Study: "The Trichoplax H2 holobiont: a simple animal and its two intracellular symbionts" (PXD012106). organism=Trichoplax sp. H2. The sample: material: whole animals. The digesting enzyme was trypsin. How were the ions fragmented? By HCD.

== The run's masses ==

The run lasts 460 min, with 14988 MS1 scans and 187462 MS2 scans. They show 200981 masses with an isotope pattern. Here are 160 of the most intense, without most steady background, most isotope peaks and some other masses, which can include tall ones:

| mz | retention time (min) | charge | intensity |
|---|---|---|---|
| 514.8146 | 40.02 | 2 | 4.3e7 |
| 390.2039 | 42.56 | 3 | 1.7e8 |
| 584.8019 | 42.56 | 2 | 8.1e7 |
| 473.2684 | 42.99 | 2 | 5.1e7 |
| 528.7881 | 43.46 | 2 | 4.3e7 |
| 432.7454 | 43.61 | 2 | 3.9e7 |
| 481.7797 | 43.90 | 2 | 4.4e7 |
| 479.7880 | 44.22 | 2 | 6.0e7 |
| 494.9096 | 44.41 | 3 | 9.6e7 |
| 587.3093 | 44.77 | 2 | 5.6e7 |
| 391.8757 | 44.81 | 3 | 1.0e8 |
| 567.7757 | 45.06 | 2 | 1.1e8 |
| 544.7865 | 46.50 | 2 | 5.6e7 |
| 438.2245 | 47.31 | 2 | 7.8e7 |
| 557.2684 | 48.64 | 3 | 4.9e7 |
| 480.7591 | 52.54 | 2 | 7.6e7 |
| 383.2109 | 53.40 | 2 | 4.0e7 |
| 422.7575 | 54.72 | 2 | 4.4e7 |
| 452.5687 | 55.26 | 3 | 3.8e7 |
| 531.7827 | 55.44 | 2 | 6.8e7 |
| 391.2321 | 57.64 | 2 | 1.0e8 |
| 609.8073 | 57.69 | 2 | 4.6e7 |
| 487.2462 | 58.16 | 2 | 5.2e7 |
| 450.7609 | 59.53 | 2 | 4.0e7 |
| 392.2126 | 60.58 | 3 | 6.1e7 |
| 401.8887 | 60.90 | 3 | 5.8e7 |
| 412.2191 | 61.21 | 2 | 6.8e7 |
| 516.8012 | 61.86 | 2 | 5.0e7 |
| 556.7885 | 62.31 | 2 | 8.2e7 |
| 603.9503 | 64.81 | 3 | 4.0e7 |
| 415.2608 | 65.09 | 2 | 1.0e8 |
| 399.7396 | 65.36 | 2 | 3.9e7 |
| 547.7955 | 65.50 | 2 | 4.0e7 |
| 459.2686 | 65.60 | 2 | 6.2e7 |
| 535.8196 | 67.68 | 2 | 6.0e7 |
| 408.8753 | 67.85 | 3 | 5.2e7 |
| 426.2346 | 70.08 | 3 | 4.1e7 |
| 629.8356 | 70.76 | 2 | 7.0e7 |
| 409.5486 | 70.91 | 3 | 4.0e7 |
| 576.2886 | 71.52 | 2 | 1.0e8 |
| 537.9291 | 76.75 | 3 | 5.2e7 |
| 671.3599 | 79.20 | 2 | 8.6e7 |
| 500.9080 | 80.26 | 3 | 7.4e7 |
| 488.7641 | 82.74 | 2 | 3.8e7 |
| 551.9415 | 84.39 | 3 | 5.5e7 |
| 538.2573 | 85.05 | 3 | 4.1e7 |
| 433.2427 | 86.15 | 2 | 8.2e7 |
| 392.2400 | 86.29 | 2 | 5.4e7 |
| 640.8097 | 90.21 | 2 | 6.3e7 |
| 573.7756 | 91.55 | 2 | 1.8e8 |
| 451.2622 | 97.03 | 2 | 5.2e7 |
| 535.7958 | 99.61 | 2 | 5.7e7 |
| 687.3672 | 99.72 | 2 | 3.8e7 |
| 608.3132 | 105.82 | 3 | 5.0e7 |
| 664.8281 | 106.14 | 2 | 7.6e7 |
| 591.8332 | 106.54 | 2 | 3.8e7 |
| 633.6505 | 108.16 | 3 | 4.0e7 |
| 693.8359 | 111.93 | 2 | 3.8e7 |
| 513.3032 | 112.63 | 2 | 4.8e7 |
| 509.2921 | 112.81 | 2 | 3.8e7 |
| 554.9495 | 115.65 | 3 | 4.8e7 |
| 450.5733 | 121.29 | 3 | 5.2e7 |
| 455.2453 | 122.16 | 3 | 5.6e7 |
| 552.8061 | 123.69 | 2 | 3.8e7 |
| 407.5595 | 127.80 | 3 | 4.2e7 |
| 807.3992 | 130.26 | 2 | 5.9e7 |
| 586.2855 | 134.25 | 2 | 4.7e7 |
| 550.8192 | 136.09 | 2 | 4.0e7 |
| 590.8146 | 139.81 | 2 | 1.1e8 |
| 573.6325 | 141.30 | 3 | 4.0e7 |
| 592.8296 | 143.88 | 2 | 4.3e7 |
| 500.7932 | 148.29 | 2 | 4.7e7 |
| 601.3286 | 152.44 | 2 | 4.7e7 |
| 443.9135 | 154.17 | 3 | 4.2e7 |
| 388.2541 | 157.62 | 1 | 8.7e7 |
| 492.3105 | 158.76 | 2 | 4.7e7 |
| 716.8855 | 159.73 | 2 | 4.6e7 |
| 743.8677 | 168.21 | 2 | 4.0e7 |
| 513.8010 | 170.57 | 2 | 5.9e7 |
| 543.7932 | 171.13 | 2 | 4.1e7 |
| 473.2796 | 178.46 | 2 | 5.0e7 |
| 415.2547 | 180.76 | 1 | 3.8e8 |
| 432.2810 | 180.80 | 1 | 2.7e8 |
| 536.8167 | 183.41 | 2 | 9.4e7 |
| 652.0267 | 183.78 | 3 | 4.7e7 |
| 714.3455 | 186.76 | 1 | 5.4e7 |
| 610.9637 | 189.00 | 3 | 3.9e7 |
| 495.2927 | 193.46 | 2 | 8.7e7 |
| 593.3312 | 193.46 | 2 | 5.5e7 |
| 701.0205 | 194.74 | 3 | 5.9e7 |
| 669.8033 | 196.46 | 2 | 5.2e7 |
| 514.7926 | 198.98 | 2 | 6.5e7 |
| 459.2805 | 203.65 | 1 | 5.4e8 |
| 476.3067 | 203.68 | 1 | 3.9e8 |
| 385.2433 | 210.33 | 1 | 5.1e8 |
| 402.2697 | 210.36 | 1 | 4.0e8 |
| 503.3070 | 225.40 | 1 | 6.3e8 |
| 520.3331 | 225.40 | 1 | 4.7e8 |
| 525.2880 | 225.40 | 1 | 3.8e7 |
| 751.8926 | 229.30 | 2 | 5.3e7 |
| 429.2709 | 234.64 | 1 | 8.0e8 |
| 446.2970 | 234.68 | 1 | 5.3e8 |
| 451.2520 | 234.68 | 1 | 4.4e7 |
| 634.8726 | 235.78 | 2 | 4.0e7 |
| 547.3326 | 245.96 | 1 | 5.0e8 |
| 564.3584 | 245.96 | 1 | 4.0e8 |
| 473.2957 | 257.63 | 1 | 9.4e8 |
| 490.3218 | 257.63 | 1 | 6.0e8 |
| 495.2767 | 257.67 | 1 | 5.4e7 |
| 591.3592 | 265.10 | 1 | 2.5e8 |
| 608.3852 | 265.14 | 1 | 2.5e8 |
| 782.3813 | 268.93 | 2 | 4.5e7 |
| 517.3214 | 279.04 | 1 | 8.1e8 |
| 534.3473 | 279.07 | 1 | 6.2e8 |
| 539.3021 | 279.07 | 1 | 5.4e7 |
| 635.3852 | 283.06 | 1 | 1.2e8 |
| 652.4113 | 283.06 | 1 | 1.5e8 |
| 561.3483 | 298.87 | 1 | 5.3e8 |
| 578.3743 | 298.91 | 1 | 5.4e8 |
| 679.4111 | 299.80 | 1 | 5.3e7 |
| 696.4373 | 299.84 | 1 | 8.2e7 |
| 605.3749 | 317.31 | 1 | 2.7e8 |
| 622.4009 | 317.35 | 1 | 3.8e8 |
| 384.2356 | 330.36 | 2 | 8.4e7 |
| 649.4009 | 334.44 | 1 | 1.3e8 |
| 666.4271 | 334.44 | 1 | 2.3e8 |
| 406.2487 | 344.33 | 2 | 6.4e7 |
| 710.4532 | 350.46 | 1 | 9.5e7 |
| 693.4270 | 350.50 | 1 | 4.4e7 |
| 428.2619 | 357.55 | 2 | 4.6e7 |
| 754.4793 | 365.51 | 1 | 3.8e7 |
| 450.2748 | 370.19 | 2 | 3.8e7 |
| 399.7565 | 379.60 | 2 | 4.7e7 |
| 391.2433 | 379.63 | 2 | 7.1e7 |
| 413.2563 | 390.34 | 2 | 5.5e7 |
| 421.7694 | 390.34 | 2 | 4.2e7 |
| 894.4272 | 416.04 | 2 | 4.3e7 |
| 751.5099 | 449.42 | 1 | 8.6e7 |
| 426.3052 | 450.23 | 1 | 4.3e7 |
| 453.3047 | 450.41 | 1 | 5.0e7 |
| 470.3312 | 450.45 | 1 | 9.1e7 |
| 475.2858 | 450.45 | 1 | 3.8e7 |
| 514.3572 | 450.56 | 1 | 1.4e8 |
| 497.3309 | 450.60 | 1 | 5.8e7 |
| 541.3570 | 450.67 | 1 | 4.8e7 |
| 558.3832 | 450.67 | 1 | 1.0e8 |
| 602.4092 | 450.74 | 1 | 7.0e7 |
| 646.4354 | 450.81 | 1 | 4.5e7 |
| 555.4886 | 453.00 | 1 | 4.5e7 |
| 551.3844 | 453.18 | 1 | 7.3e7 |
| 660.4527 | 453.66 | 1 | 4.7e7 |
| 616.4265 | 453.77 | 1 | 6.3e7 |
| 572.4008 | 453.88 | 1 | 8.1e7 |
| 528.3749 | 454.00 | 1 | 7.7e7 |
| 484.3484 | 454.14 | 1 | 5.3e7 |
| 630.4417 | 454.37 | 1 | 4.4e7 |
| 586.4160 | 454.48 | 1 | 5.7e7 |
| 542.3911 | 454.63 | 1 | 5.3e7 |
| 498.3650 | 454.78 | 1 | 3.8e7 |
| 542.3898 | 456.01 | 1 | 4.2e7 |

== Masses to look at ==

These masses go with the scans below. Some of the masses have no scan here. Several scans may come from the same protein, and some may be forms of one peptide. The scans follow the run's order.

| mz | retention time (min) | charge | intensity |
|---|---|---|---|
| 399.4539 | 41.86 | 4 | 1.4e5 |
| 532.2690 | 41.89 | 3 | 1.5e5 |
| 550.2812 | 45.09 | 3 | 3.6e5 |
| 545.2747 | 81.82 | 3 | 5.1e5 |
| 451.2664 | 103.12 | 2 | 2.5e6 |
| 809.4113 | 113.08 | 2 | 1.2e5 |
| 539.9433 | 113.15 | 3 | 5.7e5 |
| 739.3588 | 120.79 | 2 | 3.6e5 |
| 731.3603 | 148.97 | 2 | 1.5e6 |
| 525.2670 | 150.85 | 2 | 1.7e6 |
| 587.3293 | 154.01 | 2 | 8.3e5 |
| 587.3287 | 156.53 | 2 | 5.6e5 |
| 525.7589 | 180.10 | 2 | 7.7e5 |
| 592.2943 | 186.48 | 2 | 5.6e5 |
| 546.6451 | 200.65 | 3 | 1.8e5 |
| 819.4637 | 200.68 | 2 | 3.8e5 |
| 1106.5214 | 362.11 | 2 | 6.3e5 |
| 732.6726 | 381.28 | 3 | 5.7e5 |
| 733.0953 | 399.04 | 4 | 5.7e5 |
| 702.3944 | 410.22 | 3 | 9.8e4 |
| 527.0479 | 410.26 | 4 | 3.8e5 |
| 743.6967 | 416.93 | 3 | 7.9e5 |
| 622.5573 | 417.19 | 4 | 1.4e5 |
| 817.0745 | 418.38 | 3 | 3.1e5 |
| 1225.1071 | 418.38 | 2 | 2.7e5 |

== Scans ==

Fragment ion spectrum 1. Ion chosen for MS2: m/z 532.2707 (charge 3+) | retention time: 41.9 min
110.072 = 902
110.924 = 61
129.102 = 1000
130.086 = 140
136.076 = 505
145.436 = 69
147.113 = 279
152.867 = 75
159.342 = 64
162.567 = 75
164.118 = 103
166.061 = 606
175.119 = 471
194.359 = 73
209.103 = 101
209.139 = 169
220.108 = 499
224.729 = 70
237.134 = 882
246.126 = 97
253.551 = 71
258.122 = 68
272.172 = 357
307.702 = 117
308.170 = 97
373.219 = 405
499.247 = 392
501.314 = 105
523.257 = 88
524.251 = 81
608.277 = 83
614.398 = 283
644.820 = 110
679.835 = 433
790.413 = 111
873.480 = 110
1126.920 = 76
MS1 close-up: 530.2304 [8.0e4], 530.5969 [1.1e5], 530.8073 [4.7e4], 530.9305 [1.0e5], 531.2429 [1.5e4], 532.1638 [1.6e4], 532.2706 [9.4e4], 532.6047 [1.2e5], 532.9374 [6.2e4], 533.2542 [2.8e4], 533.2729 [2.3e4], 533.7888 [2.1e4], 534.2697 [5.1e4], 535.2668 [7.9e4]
Shortlist:
1) VHAGNENSGDLKTPR | 0.99
From: Brix domain-containing protein (TRIADDRAFT_53120, B3RND0, Trichoplax adhaerens)
Assigned peaks:
110.072 = 902 <Imm-H>
110.924 = 61 <?>
129.102 = 1000 <?>
130.086 = 140 <?>
136.076 = 505 <?>
145.436 = 69 <?>
147.113 = 279 <?>
152.867 = 75 <?>
159.342 = 64 <?>
162.567 = 75 <?>
164.118 = 103 <?>
166.061 = 606 <?>
175.119 = 471 <y1>
194.359 = 73 <?>
209.103 = 101 <int(HA)>
209.139 = 169 <a2>
220.108 = 499 <?>
224.729 = 70 <?>
237.134 = 882 <b2>
246.126 = 97 <?>
253.551 = 71 <?>
258.122 = 68 <?>
272.172 = 357 <y2>
307.702 = 117 <y5++>
308.170 = 97 <b3>
373.219 = 405 <y3>
499.247 = 392 <y14+++>
501.314 = 105 <y4>
523.257 = 88 <?>
524.251 = 81 <?>
608.277 = 83 <b6>
614.398 = 283 <y5>
644.820 = 110 <?>
679.835 = 433 <y13++>
790.413 = 111 <?>
873.480 = 110 <y8>
1126.920 = 76 <?>

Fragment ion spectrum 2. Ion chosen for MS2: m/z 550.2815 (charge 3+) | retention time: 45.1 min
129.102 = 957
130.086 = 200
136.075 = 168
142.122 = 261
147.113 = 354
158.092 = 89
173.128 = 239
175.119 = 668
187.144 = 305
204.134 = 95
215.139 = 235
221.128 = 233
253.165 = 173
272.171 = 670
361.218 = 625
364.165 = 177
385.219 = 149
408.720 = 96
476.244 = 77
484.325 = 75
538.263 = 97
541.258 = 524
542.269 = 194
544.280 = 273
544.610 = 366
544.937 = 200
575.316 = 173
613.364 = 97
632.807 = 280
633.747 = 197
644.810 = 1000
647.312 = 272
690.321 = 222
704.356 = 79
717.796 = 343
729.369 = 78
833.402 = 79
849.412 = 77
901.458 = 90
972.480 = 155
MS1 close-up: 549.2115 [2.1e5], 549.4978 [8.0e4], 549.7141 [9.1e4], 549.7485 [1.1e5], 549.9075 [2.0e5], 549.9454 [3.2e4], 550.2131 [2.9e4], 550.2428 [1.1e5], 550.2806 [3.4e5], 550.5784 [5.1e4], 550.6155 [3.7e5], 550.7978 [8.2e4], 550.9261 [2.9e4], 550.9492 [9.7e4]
Shortlist: no confident match

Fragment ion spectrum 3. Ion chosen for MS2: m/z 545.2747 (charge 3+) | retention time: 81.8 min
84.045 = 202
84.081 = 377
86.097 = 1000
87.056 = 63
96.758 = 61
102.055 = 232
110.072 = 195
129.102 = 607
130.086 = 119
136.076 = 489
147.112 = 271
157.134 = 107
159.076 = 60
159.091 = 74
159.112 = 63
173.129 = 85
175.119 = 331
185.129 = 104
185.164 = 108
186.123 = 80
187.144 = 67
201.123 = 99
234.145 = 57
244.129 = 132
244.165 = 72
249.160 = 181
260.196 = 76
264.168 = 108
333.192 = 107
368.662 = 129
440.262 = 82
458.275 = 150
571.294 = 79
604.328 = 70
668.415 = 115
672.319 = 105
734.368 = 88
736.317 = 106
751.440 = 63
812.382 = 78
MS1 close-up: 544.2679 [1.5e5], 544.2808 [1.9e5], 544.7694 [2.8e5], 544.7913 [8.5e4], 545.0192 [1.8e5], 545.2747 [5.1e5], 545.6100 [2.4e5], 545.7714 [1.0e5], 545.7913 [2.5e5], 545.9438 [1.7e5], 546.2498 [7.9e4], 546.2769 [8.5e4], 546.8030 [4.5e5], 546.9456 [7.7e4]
Shortlist:
1) RITSPLTEPESM[+15.9949]EK | 0.90
From: Proteasome subunit alpha type (TRIADDRAFT_19919, B3RIP1, Trichoplax adhaerens)
Assigned peaks:
84.045 = 202 <Imm-E-H2O>
84.081 = 377 <Imm-K-NH3>
86.097 = 1000 <Imm-L/I>
87.056 = 63 <?>
96.758 = 61 <?>
102.055 = 232 <Imm-E>
110.072 = 195 <?>
129.102 = 607 <y1-H2O>
130.086 = 119 <y1-NH3>
136.076 = 489 <?>
147.112 = 271 <y1>
157.134 = 107 <?>
159.076 = 60 <?>
159.091 = 74 <?>
159.112 = 63 <?>
173.129 = 85 <?>
175.119 = 331 <?>
185.129 = 104 <?>
185.164 = 108 <?>
186.123 = 80 <b3++>
187.144 = 67 <?>
201.123 = 99 <?>
234.145 = 57 <?>
244.129 = 132 <?>
244.165 = 72 <?>
249.160 = 181 <?>
260.196 = 76 <?>
264.168 = 108 <?>
333.192 = 107 <?>
368.662 = 129 <y6++>
440.262 = 82 <b4-H2O>
458.275 = 150 <b4>
571.294 = 79 <?>
604.328 = 70 <?>
668.415 = 115 <?>
672.319 = 105 <y6-CH4SO>
734.368 = 88 <?>
736.317 = 106 <y6>
751.440 = 63 <b7-H2O>
812.382 = 78 <?>

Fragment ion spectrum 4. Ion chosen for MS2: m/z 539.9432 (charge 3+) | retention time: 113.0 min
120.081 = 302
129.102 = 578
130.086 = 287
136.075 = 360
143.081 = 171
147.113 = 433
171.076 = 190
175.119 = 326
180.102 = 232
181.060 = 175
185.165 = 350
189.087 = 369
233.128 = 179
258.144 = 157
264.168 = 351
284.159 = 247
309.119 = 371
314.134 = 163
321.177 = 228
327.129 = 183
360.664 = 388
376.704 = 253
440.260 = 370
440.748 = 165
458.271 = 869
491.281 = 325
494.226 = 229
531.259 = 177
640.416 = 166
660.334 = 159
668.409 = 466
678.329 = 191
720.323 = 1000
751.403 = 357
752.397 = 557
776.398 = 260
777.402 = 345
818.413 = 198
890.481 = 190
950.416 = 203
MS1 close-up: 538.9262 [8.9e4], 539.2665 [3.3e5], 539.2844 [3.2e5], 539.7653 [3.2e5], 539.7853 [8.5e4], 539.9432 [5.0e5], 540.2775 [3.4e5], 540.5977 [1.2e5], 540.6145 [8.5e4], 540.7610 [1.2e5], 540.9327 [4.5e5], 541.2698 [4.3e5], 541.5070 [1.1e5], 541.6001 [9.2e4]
Against scan 3, this peptide measures about 15.99 Da lighter. Recurring here: that scan's b4 and y1. Shifted by that mass, divided by the ion's charge: scan 3's y6 to 720.323, y6++ to 360.664.
Shortlist:
1) RITSPLTEPESMEK | 0.90
From: Proteasome subunit alpha type (TRIADDRAFT_19919, B3RIP1, Trichoplax adhaerens)
Assigned peaks:
120.081 = 302 <?>
129.102 = 578 <y1-H2O>
130.086 = 287 <y1-NH3>
136.075 = 360 <?>
143.081 = 171 <?>
147.113 = 433 <y1>
171.076 = 190 <?>
175.119 = 326 <?>
180.102 = 232 <?>
181.060 = 175 <?>
185.165 = 350 <?>
189.087 = 369 <?>
233.128 = 179 <?>
258.144 = 157 <y2-H2O>
264.168 = 351 <?>
284.159 = 247 <?>
309.119 = 371 <?>
314.134 = 163 <int(PES)>
321.177 = 228 <?>
327.129 = 183 <?>
360.664 = 388 <y6++>
376.704 = 253 <?>
440.260 = 370 <b4-H2O>
440.748 = 165 <b8-H2O++>
458.271 = 869 <b4>
491.281 = 325 <?>
494.226 = 229 <y4>
531.259 = 177 <?>
640.416 = 166 <a6>
660.334 = 159 <?>
668.409 = 466 <b6>
678.329 = 191 <?>
720.323 = 1000 <y6>
751.403 = 357 <?>
752.397 = 557 <?>
776.398 = 260 <?>
777.402 = 345 <?>
818.413 = 198 <?>
890.481 = 190 <?>
950.416 = 203 <y8>

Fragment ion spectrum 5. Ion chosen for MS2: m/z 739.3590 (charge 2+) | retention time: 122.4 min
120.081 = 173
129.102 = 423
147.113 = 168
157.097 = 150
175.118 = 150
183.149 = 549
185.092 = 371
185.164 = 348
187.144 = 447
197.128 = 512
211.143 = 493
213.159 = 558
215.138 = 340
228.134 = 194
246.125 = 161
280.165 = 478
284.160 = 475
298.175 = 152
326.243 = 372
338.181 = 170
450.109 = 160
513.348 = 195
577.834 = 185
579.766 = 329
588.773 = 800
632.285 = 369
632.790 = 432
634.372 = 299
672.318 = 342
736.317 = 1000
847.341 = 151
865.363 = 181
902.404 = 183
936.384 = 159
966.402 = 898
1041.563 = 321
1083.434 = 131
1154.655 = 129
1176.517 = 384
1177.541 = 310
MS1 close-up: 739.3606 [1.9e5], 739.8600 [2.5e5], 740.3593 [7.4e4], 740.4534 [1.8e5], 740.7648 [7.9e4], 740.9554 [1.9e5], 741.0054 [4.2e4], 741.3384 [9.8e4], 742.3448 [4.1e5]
Shortlist:
1) ITSPLTEPESM[+15.9949]EK | 0.99
From: Proteasome subunit alpha type (TRIADDRAFT_19919, B3RIP1, Trichoplax adhaerens)
Assigned peaks:
120.081 = 173 <?>
129.102 = 423 <y1-H2O>
147.113 = 168 <y1>
157.097 = 150 <int(SP-CO)>
175.118 = 150 <?>
183.149 = 549 <int(PL-CO)>
185.092 = 371 <int(SP)>
185.164 = 348 <?>
187.144 = 447 <a2>
197.128 = 512 <b2-H2O>
211.143 = 493 <int(PL)>
213.159 = 558 <?>
215.138 = 340 <b2>
228.134 = 194 <?>
246.125 = 161 <?>
280.165 = 478 <int(SPL-H2O)>
284.160 = 475 <b3-H2O>
298.175 = 152 <int(SPL)>
326.243 = 372 <?>
338.181 = 170 <?>
450.109 = 160 <?>
513.348 = 195 <?>
577.834 = 185 <?>
579.766 = 329 <y10-H2O++>
588.773 = 800 <y10++>
632.285 = 369 <y11++>
632.790 = 432 <y11++ 13C>
634.372 = 299 <?>
672.318 = 342 <y6-CH4SO>
736.317 = 1000 <y6>
847.341 = 151 <y7-H2O>
865.363 = 181 <y7>
902.404 = 183 <y8-CH4SO>
936.384 = 159 <?>
966.402 = 898 <y8>
1041.563 = 321 <?>
1083.434 = 131 <?>
1154.655 = 129 <?>
1176.517 = 384 <?>
1177.541 = 310 <?>

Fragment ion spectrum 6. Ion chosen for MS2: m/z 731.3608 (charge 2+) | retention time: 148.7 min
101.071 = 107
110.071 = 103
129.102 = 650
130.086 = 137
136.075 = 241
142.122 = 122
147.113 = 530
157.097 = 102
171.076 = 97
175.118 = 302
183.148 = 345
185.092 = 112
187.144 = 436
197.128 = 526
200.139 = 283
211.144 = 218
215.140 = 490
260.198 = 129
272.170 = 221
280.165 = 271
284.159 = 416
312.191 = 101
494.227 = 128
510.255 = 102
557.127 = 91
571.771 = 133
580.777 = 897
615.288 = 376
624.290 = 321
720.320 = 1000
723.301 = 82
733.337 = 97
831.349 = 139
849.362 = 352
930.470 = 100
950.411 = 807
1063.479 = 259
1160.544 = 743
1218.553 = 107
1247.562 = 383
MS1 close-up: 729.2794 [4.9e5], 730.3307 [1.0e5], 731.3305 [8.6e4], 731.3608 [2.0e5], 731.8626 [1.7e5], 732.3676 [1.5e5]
Relative to scan 5, this peptide measures about 16.00 Da lighter. Recurring here: scan 5's b2 and y1. Shifted by that mass, divided by the ion's charge: scan 5's y6 to 720.320, y7 to 849.362, y8 to 950.411, y10++ to 580.777, y11++ to 624.290.
Shortlist:
1) ITSPLTEPESMEK | 0.99
From: Proteasome subunit alpha type (TRIADDRAFT_19919, B3RIP1, Trichoplax adhaerens)
Assigned peaks:
101.071 = 107 <?>
110.071 = 103 <?>
129.102 = 650 <y1-H2O>
130.086 = 137 <y1-NH3>
136.075 = 241 <?>
142.122 = 122 <?>
147.113 = 530 <y1>
157.097 = 102 <int(SP-CO)>
171.076 = 97 <?>
175.118 = 302 <?>
183.148 = 345 <int(PL-CO)>
185.092 = 112 <int(SP)>
187.144 = 436 <a2>
197.128 = 526 <b2-H2O>
200.139 = 283 <?>
211.144 = 218 <int(PL)>
215.140 = 490 <b2>
260.198 = 129 <?>
272.170 = 221 <?>
280.165 = 271 <?>
284.159 = 416 <b3-H2O>
312.191 = 101 <int(PLT)>
494.227 = 128 <y4>
510.255 = 102 <?>
557.127 = 91 <?>
571.771 = 133 <y10-H2O++>
580.777 = 897 <y10++>
615.288 = 376 <y11-H2O++>
624.290 = 321 <y11++>
720.320 = 1000 <y6>
723.301 = 82 <?>
733.337 = 97 <?>
831.349 = 139 <y7-H2O>
849.362 = 352 <y7>
930.470 = 100 <?>
950.411 = 807 <y8>
1063.479 = 259 <y9>
1160.544 = 743 <y10>
1218.553 = 107 <?>
1247.562 = 383 <y11>

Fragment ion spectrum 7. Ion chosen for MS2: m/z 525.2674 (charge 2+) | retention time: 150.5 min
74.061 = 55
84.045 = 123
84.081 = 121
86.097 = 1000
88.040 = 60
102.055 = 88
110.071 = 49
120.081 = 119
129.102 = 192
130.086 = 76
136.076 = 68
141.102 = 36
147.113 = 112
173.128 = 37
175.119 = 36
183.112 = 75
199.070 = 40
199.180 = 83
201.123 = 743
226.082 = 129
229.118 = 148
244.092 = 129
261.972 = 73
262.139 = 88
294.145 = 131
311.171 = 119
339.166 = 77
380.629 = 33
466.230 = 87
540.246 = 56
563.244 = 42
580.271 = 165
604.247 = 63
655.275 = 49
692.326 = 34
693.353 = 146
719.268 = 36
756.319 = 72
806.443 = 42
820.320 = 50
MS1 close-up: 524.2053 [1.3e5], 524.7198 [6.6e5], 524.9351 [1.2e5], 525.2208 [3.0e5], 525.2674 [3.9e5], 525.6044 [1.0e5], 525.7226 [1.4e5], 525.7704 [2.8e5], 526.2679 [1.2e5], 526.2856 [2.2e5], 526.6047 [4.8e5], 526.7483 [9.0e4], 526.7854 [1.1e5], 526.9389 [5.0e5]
Shortlist:
1) ENILNGFDK | 0.99
From: Prostaglandin reductase 1 (TRIADDRAFT_28673, B3S436, Trichoplax adhaerens)
Assigned peaks:
74.061 = 55 <?>
84.045 = 123 <Imm-E-H2O>
84.081 = 121 <Imm-K-NH3>
86.097 = 1000 <Imm-L/I>
88.040 = 60 <Imm-D>
102.055 = 88 <a1>
110.071 = 49 <?>
120.081 = 119 <Imm-F>
129.102 = 192 <y1-H2O>
130.086 = 76 <y1-NH3>
136.076 = 68 <?>
141.102 = 36 <?>
147.113 = 112 <y1>
173.128 = 37 <?>
175.119 = 36 <?>
183.112 = 75 <?>
199.070 = 40 <?>
199.180 = 83 <?>
201.123 = 743 <?>
226.082 = 129 <b2-H2O>
229.118 = 148 <?>
244.092 = 129 <b2>
261.972 = 73 <?>
262.139 = 88 <y2>
294.145 = 131 <?>
311.171 = 119 <?>
339.166 = 77 <b3-H2O>
380.629 = 33 <?>
466.230 = 87 <y4>
540.246 = 56 <?>
563.244 = 42 <y5-NH3>
580.271 = 165 <y5>
604.247 = 63 <?>
655.275 = 49 <?>
692.326 = 34 <?>
693.353 = 146 <y6>
719.268 = 36 <?>
756.319 = 72 <?>
806.443 = 42 <y7>
820.320 = 50 <?>

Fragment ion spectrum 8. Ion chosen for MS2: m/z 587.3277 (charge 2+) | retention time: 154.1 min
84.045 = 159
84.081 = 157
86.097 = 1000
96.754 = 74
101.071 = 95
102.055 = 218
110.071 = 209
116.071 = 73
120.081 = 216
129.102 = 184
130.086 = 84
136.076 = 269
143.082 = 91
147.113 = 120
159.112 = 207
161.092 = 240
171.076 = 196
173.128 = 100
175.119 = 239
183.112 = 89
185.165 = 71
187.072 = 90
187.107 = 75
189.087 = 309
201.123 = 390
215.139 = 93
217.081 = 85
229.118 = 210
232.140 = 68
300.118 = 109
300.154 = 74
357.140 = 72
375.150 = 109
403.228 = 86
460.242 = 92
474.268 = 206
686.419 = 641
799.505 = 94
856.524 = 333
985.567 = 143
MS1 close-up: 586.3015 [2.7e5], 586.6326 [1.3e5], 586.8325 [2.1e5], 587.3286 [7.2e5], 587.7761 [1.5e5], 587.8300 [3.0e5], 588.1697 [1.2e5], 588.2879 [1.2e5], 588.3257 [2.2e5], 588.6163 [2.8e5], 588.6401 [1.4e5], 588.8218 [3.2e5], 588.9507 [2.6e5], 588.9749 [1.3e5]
Shortlist:
1) TSEGIVLAVER | 0.99
From: Proteasome subunit alpha type (TRIADDRAFT_19919, B3RIP1, Trichoplax adhaerens)
Assigned peaks:
84.045 = 159 <Imm-E-H2O>
84.081 = 157 <?>
86.097 = 1000 <Imm-L/I>
96.754 = 74 <?>
101.071 = 95 <?>
102.055 = 218 <Imm-E>
110.071 = 209 <?>
116.071 = 73 <?>
120.081 = 216 <?>
129.102 = 184 <?>
130.086 = 84 <?>
136.076 = 269 <?>
143.082 = 91 <?>
147.113 = 120 <?>
159.112 = 207 <?>
161.092 = 240 <a2>
171.076 = 196 <b2-H2O>
173.128 = 100 <?>
175.119 = 239 <y1>
183.112 = 89 <?>
185.165 = 71 <?>
187.072 = 90 <int(EG)>
187.107 = 75 <?>
189.087 = 309 <b2>
201.123 = 390 <int(VE-CO)>
215.139 = 93 <?>
217.081 = 85 <int(SE)>
229.118 = 210 <int(VE)>
232.140 = 68 <?>
300.118 = 109 <b3-H2O>
300.154 = 74 <int(EGI)>
357.140 = 72 <b4-H2O>
375.150 = 109 <b4>
403.228 = 86 <y3>
460.242 = 92 <?>
474.268 = 206 <y4>
686.419 = 641 <y6>
799.505 = 94 <y7>
856.524 = 333 <y8>
985.567 = 143 <y9>

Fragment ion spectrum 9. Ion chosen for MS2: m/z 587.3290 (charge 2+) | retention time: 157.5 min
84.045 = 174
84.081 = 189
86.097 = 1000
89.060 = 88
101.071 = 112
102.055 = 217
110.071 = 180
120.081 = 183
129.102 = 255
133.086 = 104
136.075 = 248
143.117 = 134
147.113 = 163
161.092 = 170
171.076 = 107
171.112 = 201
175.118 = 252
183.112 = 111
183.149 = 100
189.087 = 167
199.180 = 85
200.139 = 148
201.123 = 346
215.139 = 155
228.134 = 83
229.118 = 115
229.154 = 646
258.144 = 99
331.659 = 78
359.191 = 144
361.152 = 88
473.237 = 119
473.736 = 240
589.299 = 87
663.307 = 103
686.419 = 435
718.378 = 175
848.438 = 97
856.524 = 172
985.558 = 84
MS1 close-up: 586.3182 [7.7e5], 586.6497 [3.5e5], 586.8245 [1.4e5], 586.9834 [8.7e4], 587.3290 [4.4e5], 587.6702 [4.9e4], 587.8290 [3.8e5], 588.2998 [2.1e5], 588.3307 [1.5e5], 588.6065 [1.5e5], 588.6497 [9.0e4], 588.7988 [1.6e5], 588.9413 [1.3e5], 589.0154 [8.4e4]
The same precursor as scan 8, but 3 min later. Shared peaks include scan 8's b2, y1, y6, y8 and y9.
Shortlist:
1) TSEGIVLAVER | 0.90
From: Proteasome subunit alpha type (TRIADDRAFT_19919, B3RIP1, Trichoplax adhaerens)
Assigned peaks:
84.045 = 174 <Imm-E-H2O>
84.081 = 189 <?>
86.097 = 1000 <Imm-L/I>
89.060 = 88 <?>
101.071 = 112 <?>
102.055 = 217 <Imm-E>
110.071 = 180 <?>
120.081 = 183 <?>
129.102 = 255 <?>
133.086 = 104 <?>
136.075 = 248 <?>
143.117 = 134 <?>
147.113 = 163 <?>
161.092 = 170 <a2>
171.076 = 107 <b2-H2O>
171.112 = 201 <?>
175.118 = 252 <y1>
183.112 = 111 <?>
183.149 = 100 <?>
189.087 = 167 <b2>
199.180 = 85 <?>
200.139 = 148 <?>
201.123 = 346 <?>
215.139 = 155 <?>
228.134 = 83 <?>
229.118 = 115 <?>
229.154 = 646 <?>
258.144 = 99 <?>
331.659 = 78 <?>
359.191 = 144 <?>
361.152 = 88 <?>
473.237 = 119 <?>
473.736 = 240 <?>
589.299 = 87 <?>
663.307 = 103 <?>
686.419 = 435 <y6>
718.378 = 175 <?>
848.438 = 97 <?>
856.524 = 172 <y8>
985.558 = 84 <y9>

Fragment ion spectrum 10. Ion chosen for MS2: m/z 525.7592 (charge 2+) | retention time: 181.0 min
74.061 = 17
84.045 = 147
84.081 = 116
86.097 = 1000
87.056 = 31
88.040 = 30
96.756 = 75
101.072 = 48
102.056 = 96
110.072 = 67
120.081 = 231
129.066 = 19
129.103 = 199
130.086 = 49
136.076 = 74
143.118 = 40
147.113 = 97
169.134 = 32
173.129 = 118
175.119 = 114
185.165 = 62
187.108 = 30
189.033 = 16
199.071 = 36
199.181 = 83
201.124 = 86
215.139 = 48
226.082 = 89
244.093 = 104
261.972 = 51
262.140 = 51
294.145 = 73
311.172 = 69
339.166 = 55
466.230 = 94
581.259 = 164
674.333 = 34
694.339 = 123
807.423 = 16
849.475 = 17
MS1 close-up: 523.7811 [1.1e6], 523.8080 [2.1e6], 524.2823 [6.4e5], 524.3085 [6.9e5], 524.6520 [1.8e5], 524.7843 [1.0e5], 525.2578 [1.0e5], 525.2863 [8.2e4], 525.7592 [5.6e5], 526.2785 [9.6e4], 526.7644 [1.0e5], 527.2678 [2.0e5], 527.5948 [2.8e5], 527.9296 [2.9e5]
Relative to scan 7, the neutral mass is about 0.98 Da heavier. Shared peaks include scan 7's b2, y1, y2 and y4. Shifted by that mass: that scan's y5 to 581.259, y6 to 694.339, y7 to 807.423.
Shortlist:
1) ENILN[+0.9840]GFDK | 0.99
From: Prostaglandin reductase 1 (TRIADDRAFT_28673, B3S436, Trichoplax adhaerens)
Assigned peaks:
74.061 = 17 <?>
84.045 = 147 <Imm-E-H2O>
84.081 = 116 <Imm-K-NH3>
86.097 = 1000 <Imm-L/I>
87.056 = 31 <Imm-N>
88.040 = 30 <Imm-D>
96.756 = 75 <?>
101.072 = 48 <?>
102.056 = 96 <a1>
110.072 = 67 <?>
120.081 = 231 <Imm-F>
129.066 = 19 <?>
129.103 = 199 <y1-H2O>
130.086 = 49 <y1-NH3>
136.076 = 74 <?>
143.118 = 40 <?>
147.113 = 97 <y1>
169.134 = 32 <?>
173.129 = 118 <?>
175.119 = 114 <?>
185.165 = 62 <?>
187.108 = 30 <?>
189.033 = 16 <?>
199.071 = 36 <?>
199.181 = 83 <?>
201.124 = 86 <?>
215.139 = 48 <?>
226.082 = 89 <b2-H2O>
244.093 = 104 <b2>
261.972 = 51 <?>
262.140 = 51 <y2>
294.145 = 73 <?>
311.172 = 69 <?>
339.166 = 55 <b3-H2O>
466.230 = 94 <y4>
581.259 = 164 <y5>
674.333 = 34 <?>
694.339 = 123 <y6>
807.423 = 16 <y7>
849.475 = 17 <?>

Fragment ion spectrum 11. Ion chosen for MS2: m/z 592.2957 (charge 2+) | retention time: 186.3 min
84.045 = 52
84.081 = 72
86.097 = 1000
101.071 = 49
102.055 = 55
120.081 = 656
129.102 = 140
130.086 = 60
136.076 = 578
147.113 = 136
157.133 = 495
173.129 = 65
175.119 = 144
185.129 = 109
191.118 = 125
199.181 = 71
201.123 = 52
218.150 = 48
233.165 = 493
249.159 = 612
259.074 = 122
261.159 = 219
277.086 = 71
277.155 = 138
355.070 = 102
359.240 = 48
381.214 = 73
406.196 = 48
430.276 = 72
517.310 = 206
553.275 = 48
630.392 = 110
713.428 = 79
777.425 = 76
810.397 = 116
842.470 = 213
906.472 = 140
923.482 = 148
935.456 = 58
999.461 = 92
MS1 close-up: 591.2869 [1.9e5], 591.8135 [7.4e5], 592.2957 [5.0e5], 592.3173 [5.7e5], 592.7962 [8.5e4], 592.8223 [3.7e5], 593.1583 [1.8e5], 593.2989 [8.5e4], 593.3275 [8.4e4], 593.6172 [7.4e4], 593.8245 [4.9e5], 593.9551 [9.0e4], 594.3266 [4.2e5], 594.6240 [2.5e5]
Shortlist:
1) ALGEM[+15.9949]IGWYK | 0.90
From: Prostaglandin reductase 1 (TRIADDRAFT_28673, B3S436, Trichoplax adhaerens)
Assigned peaks:
84.045 = 52 <Imm-E-H2O>
84.081 = 72 <Imm-K-NH3>
86.097 = 1000 <Imm-L/I>
101.071 = 49 <?>
102.055 = 55 <Imm-E>
120.081 = 656 <?>
129.102 = 140 <y1-H2O>
130.086 = 60 <y1-NH3>
136.076 = 578 <Imm-Y>
147.113 = 136 <y1>
157.133 = 495 <a2>
173.129 = 65 <?>
175.119 = 144 <?>
185.129 = 109 <b2>
191.118 = 125 <?>
199.181 = 71 <?>
201.123 = 52 <?>
218.150 = 48 <?>
233.165 = 493 <?>
249.159 = 612 <?>
259.074 = 122 <?>
261.159 = 219 <?>
277.086 = 71 <?>
277.155 = 138 <?>
355.070 = 102 <?>
359.240 = 48 <?>
381.214 = 73 <?>
406.196 = 48 <?>
430.276 = 72 <?>
517.310 = 206 <?>
553.275 = 48 <y4>
630.392 = 110 <?>
713.428 = 79 <?>
777.425 = 76 <?>
810.397 = 116 <?>
842.470 = 213 <?>
906.472 = 140 <?>
923.482 = 148 <?>
935.456 = 58 <y8-CH4SO>
999.461 = 92 <y8>
Probably mixed in: YIEM[+15.9949]ISAAIR (2+, m/z 591.81): 175.119 (y1); 277.155 (b2); 359.240 (y3); 406.196 (b3); 430.276 (y4); 517.310 (y5); 630.392 (y6); 777.425 (y7); 906.472 (y8)

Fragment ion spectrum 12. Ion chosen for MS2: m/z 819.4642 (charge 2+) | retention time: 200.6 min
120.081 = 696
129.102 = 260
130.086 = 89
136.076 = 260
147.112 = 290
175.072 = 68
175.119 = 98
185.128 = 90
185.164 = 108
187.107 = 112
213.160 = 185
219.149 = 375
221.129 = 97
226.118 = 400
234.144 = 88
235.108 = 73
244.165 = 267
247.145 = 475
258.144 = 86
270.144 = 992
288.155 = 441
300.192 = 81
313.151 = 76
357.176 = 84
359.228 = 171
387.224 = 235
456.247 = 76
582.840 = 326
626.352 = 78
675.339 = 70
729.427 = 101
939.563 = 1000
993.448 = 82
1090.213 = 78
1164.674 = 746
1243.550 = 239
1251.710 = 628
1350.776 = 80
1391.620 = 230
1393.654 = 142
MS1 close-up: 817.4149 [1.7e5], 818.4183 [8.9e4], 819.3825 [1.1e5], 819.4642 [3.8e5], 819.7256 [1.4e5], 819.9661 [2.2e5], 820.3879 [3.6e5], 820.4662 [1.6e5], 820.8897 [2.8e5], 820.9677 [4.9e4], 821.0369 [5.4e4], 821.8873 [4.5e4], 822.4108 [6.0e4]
Shortlist:
1) SSLVSPQPLLQNVQK | 0.99
From: Uncharacterized protein (TRIADDRAFT_21854, B3RPX7, Trichoplax adhaerens)
Assigned peaks:
120.081 = 696 <?>
129.102 = 260 <y1-H2O>
130.086 = 89 <y1-NH3>
136.076 = 260 <?>
147.112 = 290 <y1>
175.072 = 68 <b2>
175.119 = 98 <?>
185.128 = 90 <?>
185.164 = 108 <int(LV-CO)>
187.107 = 112 <int(VS)>
213.160 = 185 <int(LV)>
219.149 = 375 <?>
221.129 = 97 <?>
226.118 = 400 <int(PQ)>
234.144 = 88 <?>
235.108 = 73 <?>
244.165 = 267 <?>
247.145 = 475 <?>
258.144 = 86 <y2-NH3>
270.144 = 992 <b3-H2O>
288.155 = 441 <b3>
300.192 = 81 <int(SLV)>
313.151 = 76 <int(SPQ)>
357.176 = 84 <?>
359.228 = 171 <a4>
387.224 = 235 <b4>
456.247 = 76 <b5-H2O>
582.840 = 326 <y10++>
626.352 = 78 <y11++>
675.339 = 70 <?>
729.427 = 101 <y6>
939.563 = 1000 <y8>
993.448 = 82 <?>
1090.213 = 78 <?>
1164.674 = 746 <y10>
1243.550 = 239 <?>
1251.710 = 628 <y11>
1350.776 = 80 <y12>
1391.620 = 230 <?>
1393.654 = 142 <?>

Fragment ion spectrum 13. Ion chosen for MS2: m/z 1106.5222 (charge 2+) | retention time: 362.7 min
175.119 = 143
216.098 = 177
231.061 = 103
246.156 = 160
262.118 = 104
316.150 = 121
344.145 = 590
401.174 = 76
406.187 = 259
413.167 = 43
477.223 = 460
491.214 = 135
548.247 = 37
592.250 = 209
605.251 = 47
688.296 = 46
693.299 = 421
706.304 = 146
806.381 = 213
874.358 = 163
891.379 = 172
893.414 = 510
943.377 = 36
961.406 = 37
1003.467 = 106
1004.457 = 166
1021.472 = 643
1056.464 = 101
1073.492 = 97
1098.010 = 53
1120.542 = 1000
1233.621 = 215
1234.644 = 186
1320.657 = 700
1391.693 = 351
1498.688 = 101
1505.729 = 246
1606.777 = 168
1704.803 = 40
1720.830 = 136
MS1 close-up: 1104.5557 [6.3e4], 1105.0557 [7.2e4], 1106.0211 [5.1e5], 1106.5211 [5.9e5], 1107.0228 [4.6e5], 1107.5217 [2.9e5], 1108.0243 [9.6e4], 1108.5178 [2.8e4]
Shortlist: unassigned

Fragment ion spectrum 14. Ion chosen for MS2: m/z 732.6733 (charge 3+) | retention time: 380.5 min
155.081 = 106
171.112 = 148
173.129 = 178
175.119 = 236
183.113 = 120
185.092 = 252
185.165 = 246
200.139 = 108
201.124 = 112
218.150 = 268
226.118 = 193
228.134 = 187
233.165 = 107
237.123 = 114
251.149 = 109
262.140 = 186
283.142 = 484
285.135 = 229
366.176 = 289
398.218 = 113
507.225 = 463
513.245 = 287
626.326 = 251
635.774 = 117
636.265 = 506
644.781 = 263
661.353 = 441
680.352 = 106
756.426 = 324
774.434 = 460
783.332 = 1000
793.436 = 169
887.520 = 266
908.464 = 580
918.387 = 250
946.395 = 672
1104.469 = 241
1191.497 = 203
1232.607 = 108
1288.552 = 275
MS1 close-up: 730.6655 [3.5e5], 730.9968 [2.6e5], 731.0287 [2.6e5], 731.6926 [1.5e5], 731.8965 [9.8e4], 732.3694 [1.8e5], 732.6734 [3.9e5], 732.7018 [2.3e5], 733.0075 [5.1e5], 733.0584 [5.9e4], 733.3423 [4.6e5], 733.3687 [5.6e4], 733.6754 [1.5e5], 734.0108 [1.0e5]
Shortlist:
1) GPQLFHLDPSGTYFEC[+57.0215]EAK | 0.99
From: Proteasome subunit alpha type (TRIADDRAFT_19919, B3RIP1, Trichoplax adhaerens)
Assigned peaks:
155.081 = 106 <b2>
171.112 = 148 <?>
173.129 = 178 <?>
175.119 = 236 <?>
183.113 = 120 <?>
185.092 = 252 <int(PS)>
185.165 = 246 <?>
200.139 = 108 <y2-H2O>
201.124 = 112 <y2-NH3>
218.150 = 268 <y2>
226.118 = 193 <int(PQ)>
228.134 = 187 <?>
233.165 = 107 <?>
237.123 = 114 <?>
251.149 = 109 <int(HL)>
262.140 = 186 <?>
283.142 = 484 <b3>
285.135 = 229 <int(FH)>
366.176 = 289 <int(HLD)>
398.218 = 113 <int(LFH)>
507.225 = 463 <y4>
513.245 = 287 <int(FHLD)>
626.326 = 251 <?>
635.774 = 117 <y11-H2O++>
636.265 = 506 <y5>
644.781 = 263 <y11++>
661.353 = 441 <?>
680.352 = 106 <b6>
756.426 = 324 <?>
774.434 = 460 <?>
783.332 = 1000 <y6>
793.436 = 169 <b7>
887.520 = 266 <?>
908.464 = 580 <b8>
918.387 = 250 <?>
946.395 = 672 <y7>
1104.469 = 241 <y9>
1191.497 = 203 <y10>
1232.607 = 108 <b12-H2O>
1288.552 = 275 <y11>

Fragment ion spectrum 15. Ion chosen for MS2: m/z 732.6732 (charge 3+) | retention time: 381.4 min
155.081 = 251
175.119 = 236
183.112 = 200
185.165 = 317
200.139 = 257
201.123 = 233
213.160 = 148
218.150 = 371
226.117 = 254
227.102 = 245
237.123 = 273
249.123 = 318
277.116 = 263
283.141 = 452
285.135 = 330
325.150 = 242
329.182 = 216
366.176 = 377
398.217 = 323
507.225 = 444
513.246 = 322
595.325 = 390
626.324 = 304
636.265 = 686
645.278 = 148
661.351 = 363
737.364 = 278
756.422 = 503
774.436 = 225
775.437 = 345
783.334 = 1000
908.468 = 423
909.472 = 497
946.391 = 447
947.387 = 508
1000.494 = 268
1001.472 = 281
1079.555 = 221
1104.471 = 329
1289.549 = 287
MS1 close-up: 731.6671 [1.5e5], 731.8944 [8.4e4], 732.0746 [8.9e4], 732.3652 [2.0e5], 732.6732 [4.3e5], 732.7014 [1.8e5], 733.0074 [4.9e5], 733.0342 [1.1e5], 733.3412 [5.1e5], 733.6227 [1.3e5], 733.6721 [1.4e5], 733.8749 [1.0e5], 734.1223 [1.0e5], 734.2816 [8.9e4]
The same precursor as scan 14. The peaks in common include scan 14's b3, b8, y2, y4, y5, y6, y7 and y9.
Shortlist:
1) GPQLFHLDPSGTYFEC[+57.0215]EAK | 0.99
From: Proteasome subunit alpha type (TRIADDRAFT_19919, B3RIP1, Trichoplax adhaerens)
Assigned peaks:
155.081 = 251 <b2>
175.119 = 236 <?>
183.112 = 200 <?>
185.165 = 317 <?>
200.139 = 257 <y2-H2O>
201.123 = 233 <y2-NH3>
213.160 = 148 <?>
218.150 = 371 <y2>
226.117 = 254 <?>
227.102 = 245 <?>
237.123 = 273 <?>
249.123 = 318 <?>
277.116 = 263 <?>
283.141 = 452 <b3>
285.135 = 330 <?>
325.150 = 242 <?>
329.182 = 216 <y3-H2O>
366.176 = 377 <int(HLD)>
398.217 = 323 <int(LFH)>
507.225 = 444 <y4>
513.246 = 322 <int(FHLD)>
595.325 = 390 <?>
626.324 = 304 <?>
636.265 = 686 <y5>
645.278 = 148 <?>
661.351 = 363 <?>
737.364 = 278 <?>
756.422 = 503 <?>
774.436 = 225 <?>
775.437 = 345 <b7-H2O>
783.334 = 1000 <y6>
908.468 = 423 <b8>
909.472 = 497 <?>
946.391 = 447 <y7>
947.387 = 508 <y7 13C>
1000.494 = 268 <?>
1001.472 = 281 <?>
1079.555 = 221 <?>
1104.471 = 329 <y9>
1289.549 = 287 <?>

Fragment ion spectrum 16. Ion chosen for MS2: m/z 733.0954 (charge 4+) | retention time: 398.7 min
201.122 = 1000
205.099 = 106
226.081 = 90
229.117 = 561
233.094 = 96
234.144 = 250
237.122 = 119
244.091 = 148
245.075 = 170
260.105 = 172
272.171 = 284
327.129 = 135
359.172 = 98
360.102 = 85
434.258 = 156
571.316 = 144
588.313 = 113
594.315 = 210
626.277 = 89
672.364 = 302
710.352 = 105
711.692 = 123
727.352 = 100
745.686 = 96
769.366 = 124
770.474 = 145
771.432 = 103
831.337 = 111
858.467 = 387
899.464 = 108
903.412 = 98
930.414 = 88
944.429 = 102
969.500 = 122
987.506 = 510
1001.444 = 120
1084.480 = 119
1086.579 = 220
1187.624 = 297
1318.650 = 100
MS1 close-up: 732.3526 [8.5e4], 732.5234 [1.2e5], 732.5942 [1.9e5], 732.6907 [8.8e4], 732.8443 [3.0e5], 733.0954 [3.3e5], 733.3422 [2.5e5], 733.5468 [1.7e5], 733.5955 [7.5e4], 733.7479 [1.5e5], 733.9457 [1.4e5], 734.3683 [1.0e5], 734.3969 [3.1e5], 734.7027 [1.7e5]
Shortlist:
1) VESQSHWFTYNETMTVESVTHTVSK with an M+2 precursor | 0.98
From: Proteasome subunit alpha type (TRIADDRAFT_19919, B3RIP1, Trichoplax adhaerens)
Assigned peaks:
201.122 = 1000 <a2>
205.099 = 106 <int(TM-CO)>
226.081 = 90 <int(NE-H2O)>
229.117 = 561 <b2>
233.094 = 96 <int(TM)>
234.144 = 250 <y2>
237.122 = 119 <?>
244.091 = 148 <int(NE)>
245.075 = 170 <?>
260.105 = 172 <?>
272.171 = 284 <?>
327.129 = 135 <?>
359.172 = 98 <?>
360.102 = 85 <?>
434.258 = 156 <y4>
571.316 = 144 <y5>
588.313 = 113 <?>
594.315 = 210 <y11++>
626.277 = 89 <?>
672.364 = 302 <y6>
710.352 = 105 <y13++>
711.692 = 123 <?>
727.352 = 100 <?>
745.686 = 96 <?>
769.366 = 124 <?>
770.474 = 145 <?>
771.432 = 103 <y7>
831.337 = 111 <?>
858.467 = 387 <y8>
899.464 = 108 <?>
903.412 = 98 <?>
930.414 = 88 <?>
944.429 = 102 <?>
969.500 = 122 <y9-H2O>
987.506 = 510 <y9>
1001.444 = 120 <b8>
1084.480 = 119 <b9-H2O>
1086.579 = 220 <y10>
1187.624 = 297 <y11>
1318.650 = 100 <y12>

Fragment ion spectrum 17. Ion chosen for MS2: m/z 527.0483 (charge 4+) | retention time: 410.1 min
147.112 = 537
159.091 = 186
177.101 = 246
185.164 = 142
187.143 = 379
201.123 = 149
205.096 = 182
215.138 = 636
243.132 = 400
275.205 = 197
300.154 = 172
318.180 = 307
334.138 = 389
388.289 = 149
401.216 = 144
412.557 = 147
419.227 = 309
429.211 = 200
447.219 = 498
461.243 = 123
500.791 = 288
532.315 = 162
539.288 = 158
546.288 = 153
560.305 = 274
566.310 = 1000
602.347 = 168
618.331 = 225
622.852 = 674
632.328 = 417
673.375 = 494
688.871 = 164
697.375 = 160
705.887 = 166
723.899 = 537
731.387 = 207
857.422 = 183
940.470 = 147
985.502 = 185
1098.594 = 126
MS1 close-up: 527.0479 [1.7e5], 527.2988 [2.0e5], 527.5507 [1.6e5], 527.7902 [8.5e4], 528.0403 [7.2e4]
Shortlist:
1) IEGFLVTTLMTRPEELKK | 0.99
From: Prostaglandin reductase 1 (TRIADDRAFT_28673, B3S436, Trichoplax adhaerens)
Assigned peaks:
147.112 = 537 <y1>
159.091 = 186 <?>
177.101 = 246 <int(GF-CO)>
185.164 = 142 <?>
187.143 = 379 <?>
201.123 = 149 <int(VT)>
205.096 = 182 <int(GF)>
215.138 = 636 <a2>
243.132 = 400 <b2>
275.205 = 197 <y2>
300.154 = 172 <b3>
318.180 = 307 <int(GFL)>
334.138 = 389 <int(EGF)>
388.289 = 149 <y3>
401.216 = 144 <?>
412.557 = 147 <?>
419.227 = 309 <a4>
429.211 = 200 <b4-H2O>
447.219 = 498 <b4>
461.243 = 123 <?>
500.791 = 288 <y8++>
532.315 = 162 <?>
539.288 = 158 <?>
546.288 = 153 <?>
560.305 = 274 <b5>
566.310 = 1000 <y9++>
602.347 = 168 <?>
618.331 = 225 <?>
622.852 = 674 <y10++>
632.328 = 417 <?>
673.375 = 494 <y11++>
688.871 = 164 <?>
697.375 = 160 <?>
705.887 = 166 <?>
723.899 = 537 <y12++>
731.387 = 207 <?>
857.422 = 183 <?>
940.470 = 147 <?>
985.502 = 185 <?>
1098.594 = 126 <?>

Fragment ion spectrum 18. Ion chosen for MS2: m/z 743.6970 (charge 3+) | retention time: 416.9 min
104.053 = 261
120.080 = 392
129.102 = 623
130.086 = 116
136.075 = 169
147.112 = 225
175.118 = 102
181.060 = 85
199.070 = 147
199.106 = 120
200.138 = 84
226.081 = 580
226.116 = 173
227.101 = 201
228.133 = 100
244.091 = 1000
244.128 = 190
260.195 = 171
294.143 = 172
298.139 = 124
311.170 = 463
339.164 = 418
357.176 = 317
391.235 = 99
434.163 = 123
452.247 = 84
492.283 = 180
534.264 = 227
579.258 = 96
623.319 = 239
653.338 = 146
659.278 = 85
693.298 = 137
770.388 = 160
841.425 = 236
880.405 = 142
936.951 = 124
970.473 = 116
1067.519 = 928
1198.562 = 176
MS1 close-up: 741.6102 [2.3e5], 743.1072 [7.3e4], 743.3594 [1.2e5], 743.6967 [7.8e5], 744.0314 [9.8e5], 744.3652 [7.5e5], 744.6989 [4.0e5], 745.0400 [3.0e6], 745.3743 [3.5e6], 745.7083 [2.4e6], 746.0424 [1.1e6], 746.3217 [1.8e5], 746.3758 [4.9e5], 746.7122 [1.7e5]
Shortlist:
1) ENILNGFDKMPEAFMTMLK | 0.99
From: Prostaglandin reductase 1 (TRIADDRAFT_28673, B3S436, Trichoplax adhaerens)
Assigned peaks:
104.053 = 261 <Imm-M>
120.080 = 392 <Imm-F>
129.102 = 623 <y1-H2O>
130.086 = 116 <y1-NH3>
136.075 = 169 <?>
147.112 = 225 <y1>
175.118 = 102 <?>
181.060 = 85 <?>
199.070 = 147 <?>
199.106 = 120 <int(PE-CO)>
200.138 = 84 <int(NI-CO)>
226.081 = 580 <b2-H2O>
226.116 = 173 <?>
227.101 = 201 <int(PE)>
228.133 = 100 <int(NI)>
244.091 = 1000 <b2>
244.128 = 190 <int(DK)>
260.195 = 171 <y2>
294.143 = 172 <?>
298.139 = 124 <int(PEA)>
311.170 = 463 <?>
339.164 = 418 <b3-H2O>
357.176 = 317 <b3>
391.235 = 99 <y3>
434.163 = 123 <int(NGFD)>
452.247 = 84 <b4-H2O>
492.283 = 180 <y4>
534.264 = 227 <y9++>
579.258 = 96 <?>
623.319 = 239 <y5>
653.338 = 146 <?>
659.278 = 85 <?>
693.298 = 137 <?>
770.388 = 160 <y6>
841.425 = 236 <y7>
880.405 = 142 <y15++>
936.951 = 124 <y16++>
970.473 = 116 <y8>
1067.519 = 928 <y9>
1198.562 = 176 <y10>

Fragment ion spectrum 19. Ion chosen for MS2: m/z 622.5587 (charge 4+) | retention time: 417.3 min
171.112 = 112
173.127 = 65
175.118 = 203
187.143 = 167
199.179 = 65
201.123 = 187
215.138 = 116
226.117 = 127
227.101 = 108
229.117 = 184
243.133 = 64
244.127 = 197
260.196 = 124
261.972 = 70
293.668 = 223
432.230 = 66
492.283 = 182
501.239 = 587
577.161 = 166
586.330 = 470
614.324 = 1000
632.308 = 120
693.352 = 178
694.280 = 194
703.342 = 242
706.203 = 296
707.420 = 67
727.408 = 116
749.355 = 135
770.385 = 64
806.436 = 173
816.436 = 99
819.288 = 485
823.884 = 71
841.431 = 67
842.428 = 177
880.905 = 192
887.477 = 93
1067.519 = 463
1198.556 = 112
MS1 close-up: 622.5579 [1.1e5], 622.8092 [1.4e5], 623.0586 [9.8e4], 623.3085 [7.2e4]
Against scan 18, the neutral mass is about 258.14 Da heavier. Recurring here: that scan's y2, y4, y6, y7, y9 and y10.
Shortlist:
1) TRENILN[+0.9840]GFDKMPEAFMTMLK | 0.98
From: Prostaglandin reductase 1 (TRIADDRAFT_28673, B3S436, Trichoplax adhaerens)
Assigned peaks:
171.112 = 112 <?>
173.127 = 65 <?>
175.118 = 203 <?>
187.143 = 167 <?>
199.179 = 65 <?>
201.123 = 187 <int(LN[+0.9840]-CO)>
215.138 = 116 <?>
226.117 = 127 <?>
227.101 = 108 <int(PE)>
229.117 = 184 <int(LN[+0.9840])>
243.133 = 64 <?>
244.127 = 197 <int(DK)>
260.196 = 124 <y2>
261.972 = 70 <?>
293.668 = 223 <?>
432.230 = 66 <?>
492.283 = 182 <y4>
501.239 = 587 <b4>
577.161 = 166 <?>
586.330 = 470 <a5>
614.324 = 1000 <b5>
632.308 = 120 <?>
693.352 = 178 <?>
694.280 = 194 <?>
703.342 = 242 <?>
706.203 = 296 <?>
707.420 = 67 <?>
727.408 = 116 <b6>
749.355 = 135 <?>
770.385 = 64 <y6>
806.436 = 173 <?>
816.436 = 99 <?>
819.288 = 485 <?>
823.884 = 71 <b14++>
841.431 = 67 <y7>
842.428 = 177 <b7>
880.905 = 192 <y15++>
887.477 = 93 <?>
1067.519 = 463 <y9>
1198.556 = 112 <y10>

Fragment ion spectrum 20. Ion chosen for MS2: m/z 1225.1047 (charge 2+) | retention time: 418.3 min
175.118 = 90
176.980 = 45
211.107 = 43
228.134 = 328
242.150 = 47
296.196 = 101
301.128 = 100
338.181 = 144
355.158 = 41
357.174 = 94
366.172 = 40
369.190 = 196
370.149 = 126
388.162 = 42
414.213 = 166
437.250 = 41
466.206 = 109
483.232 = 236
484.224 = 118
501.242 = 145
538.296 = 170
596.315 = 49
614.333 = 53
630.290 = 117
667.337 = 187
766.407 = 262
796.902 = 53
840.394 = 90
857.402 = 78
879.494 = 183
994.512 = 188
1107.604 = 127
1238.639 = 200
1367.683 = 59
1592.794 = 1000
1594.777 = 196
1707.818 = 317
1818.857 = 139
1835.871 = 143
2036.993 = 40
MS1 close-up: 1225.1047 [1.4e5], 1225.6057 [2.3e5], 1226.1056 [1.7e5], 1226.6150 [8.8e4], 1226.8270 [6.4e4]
Shortlist:
1) INWSLQDPQEMIDIVETVYR | 0.99
From: Thioredoxin-like protein (TRIADDRAFT_19801, B3RLJ1, Trichoplax adhaerens)
Assigned peaks:
175.118 = 90 <y1>
176.980 = 45 <?>
211.107 = 43 <b2-NH3>
228.134 = 328 <b2>
242.150 = 47 <int(LQ)>
296.196 = 101 <?>
301.128 = 100 <int(NW)>
338.181 = 144 <y2>
355.158 = 41 <int(PQE)>
357.174 = 94 <int(LQD)>
366.172 = 40 <?>
369.190 = 196 <?>
370.149 = 126 <int(NWS-H2O)>
388.162 = 42 <int(NWS)>
414.213 = 166 <b3>
437.250 = 41 <y3>
466.206 = 109 <?>
483.232 = 236 <b4-H2O>
484.224 = 118 <b4-NH3>
501.242 = 145 <b4>
538.296 = 170 <y4>
596.315 = 49 <b5-H2O>
614.333 = 53 <b5>
630.290 = 117 <?>
667.337 = 187 <y5>
766.407 = 262 <y6>
796.902 = 53 <y13++>
840.394 = 90 <b7-NH3>
857.402 = 78 <b7>
879.494 = 183 <y7>
994.512 = 188 <y8>
1107.604 = 127 <y9>
1238.639 = 200 <y10>
1367.683 = 59 <y11>
1592.794 = 1000 <y13>
1594.777 = 196 <?>
1707.818 = 317 <y14>
1818.857 = 139 <y15-NH3>
1835.871 = 143 <y15>
2036.993 = 40 <?>

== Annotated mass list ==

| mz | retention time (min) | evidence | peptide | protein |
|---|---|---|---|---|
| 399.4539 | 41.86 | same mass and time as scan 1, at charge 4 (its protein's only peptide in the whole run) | VHAGNENSGDLKTPR | Brix domain-containing protein (B3RND0) (rests on one peptide) |
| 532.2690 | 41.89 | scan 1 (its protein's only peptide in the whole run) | VHAGNENSGDLKTPR | Brix domain-containing protein (B3RND0) (rests on one peptide) |
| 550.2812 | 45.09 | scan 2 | no label | - |
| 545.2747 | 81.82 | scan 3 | RITSPLTEPESM[+15.9949]EK | Proteasome subunit alpha type (B3RIP1) |
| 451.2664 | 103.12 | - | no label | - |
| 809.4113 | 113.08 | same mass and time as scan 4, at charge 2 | RITSPLTEPESMEK | Proteasome subunit alpha type (B3RIP1) |
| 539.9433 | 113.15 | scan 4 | RITSPLTEPESMEK | Proteasome subunit alpha type (B3RIP1) |
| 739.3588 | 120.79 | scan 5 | ITSPLTEPESM[+15.9949]EK | Proteasome subunit alpha type (B3RIP1) |
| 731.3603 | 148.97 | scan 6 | ITSPLTEPESMEK | Proteasome subunit alpha type (B3RIP1) |
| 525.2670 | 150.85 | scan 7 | ENILNGFDK | Prostaglandin reductase 1 (B3S436) |
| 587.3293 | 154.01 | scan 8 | TSEGIVLAVER | Proteasome subunit alpha type (B3RIP1) |
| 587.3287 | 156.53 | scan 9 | TSEGIVLAVER | Proteasome subunit alpha type (B3RIP1) |
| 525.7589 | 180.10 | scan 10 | ENILN[+0.9840]GFDK | Prostaglandin reductase 1 (B3S436) |
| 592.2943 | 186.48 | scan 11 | ALGEM[+15.9949]IGWYK | Prostaglandin reductase 1 (B3S436) |
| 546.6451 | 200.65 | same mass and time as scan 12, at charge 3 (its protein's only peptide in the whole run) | SSLVSPQPLLQNVQK | Uncharacterized protein (B3RPX7) (rests on one peptide) |
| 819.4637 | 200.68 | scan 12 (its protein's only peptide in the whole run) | SSLVSPQPLLQNVQK | Uncharacterized protein (B3RPX7) (rests on one peptide) |
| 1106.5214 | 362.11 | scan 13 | no label | - |
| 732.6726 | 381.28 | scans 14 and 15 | GPQLFHLDPSGTYFEC[+57.0215]EAK | Proteasome subunit alpha type (B3RIP1) |
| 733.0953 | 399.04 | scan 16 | VESQSHWFTYNETMTVESVTHTVSK with an M+2 precursor | Proteasome subunit alpha type (B3RIP1) |
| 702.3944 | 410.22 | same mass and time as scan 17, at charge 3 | IEGFLVTTLMTRPEELKK | Prostaglandin reductase 1 (B3S436) |
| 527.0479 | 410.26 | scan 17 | IEGFLVTTLMTRPEELKK | Prostaglandin reductase 1 (B3S436) |
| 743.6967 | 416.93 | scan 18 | ENILNGFDKMPEAFMTMLK | Prostaglandin reductase 1 (B3S436) |
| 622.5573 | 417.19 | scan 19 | TRENILN[+0.9840]GFDKMPEAFMTMLK | Prostaglandin reductase 1 (B3S436) |
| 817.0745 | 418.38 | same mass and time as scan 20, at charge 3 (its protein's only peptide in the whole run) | INWSLQDPQEMIDIVETVYR | Thioredoxin-like protein (B3RLJ1) (rests on one peptide) |
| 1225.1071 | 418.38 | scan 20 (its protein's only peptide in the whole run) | INWSLQDPQEMIDIVETVYR | Thioredoxin-like protein (B3RLJ1) (rests on one peptide) |

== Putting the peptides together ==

- Scans 3, 4, 5, 6, 8, 9, 14, 15 and 16: 5 peptides of Proteasome subunit alpha type (TRIADDRAFT_19919, B3RIP1, Trichoplax adhaerens). These scans cover residues 42-66, 94-118 and 150-168 of its 230 residues.
- Scans 7, 10, 11, 17, 18 and 19: 5 peptides of Prostaglandin reductase 1 (TRIADDRAFT_28673, B3S436, Trichoplax adhaerens). These scans cover residues 267-294 and 300-320 of its 331 residues.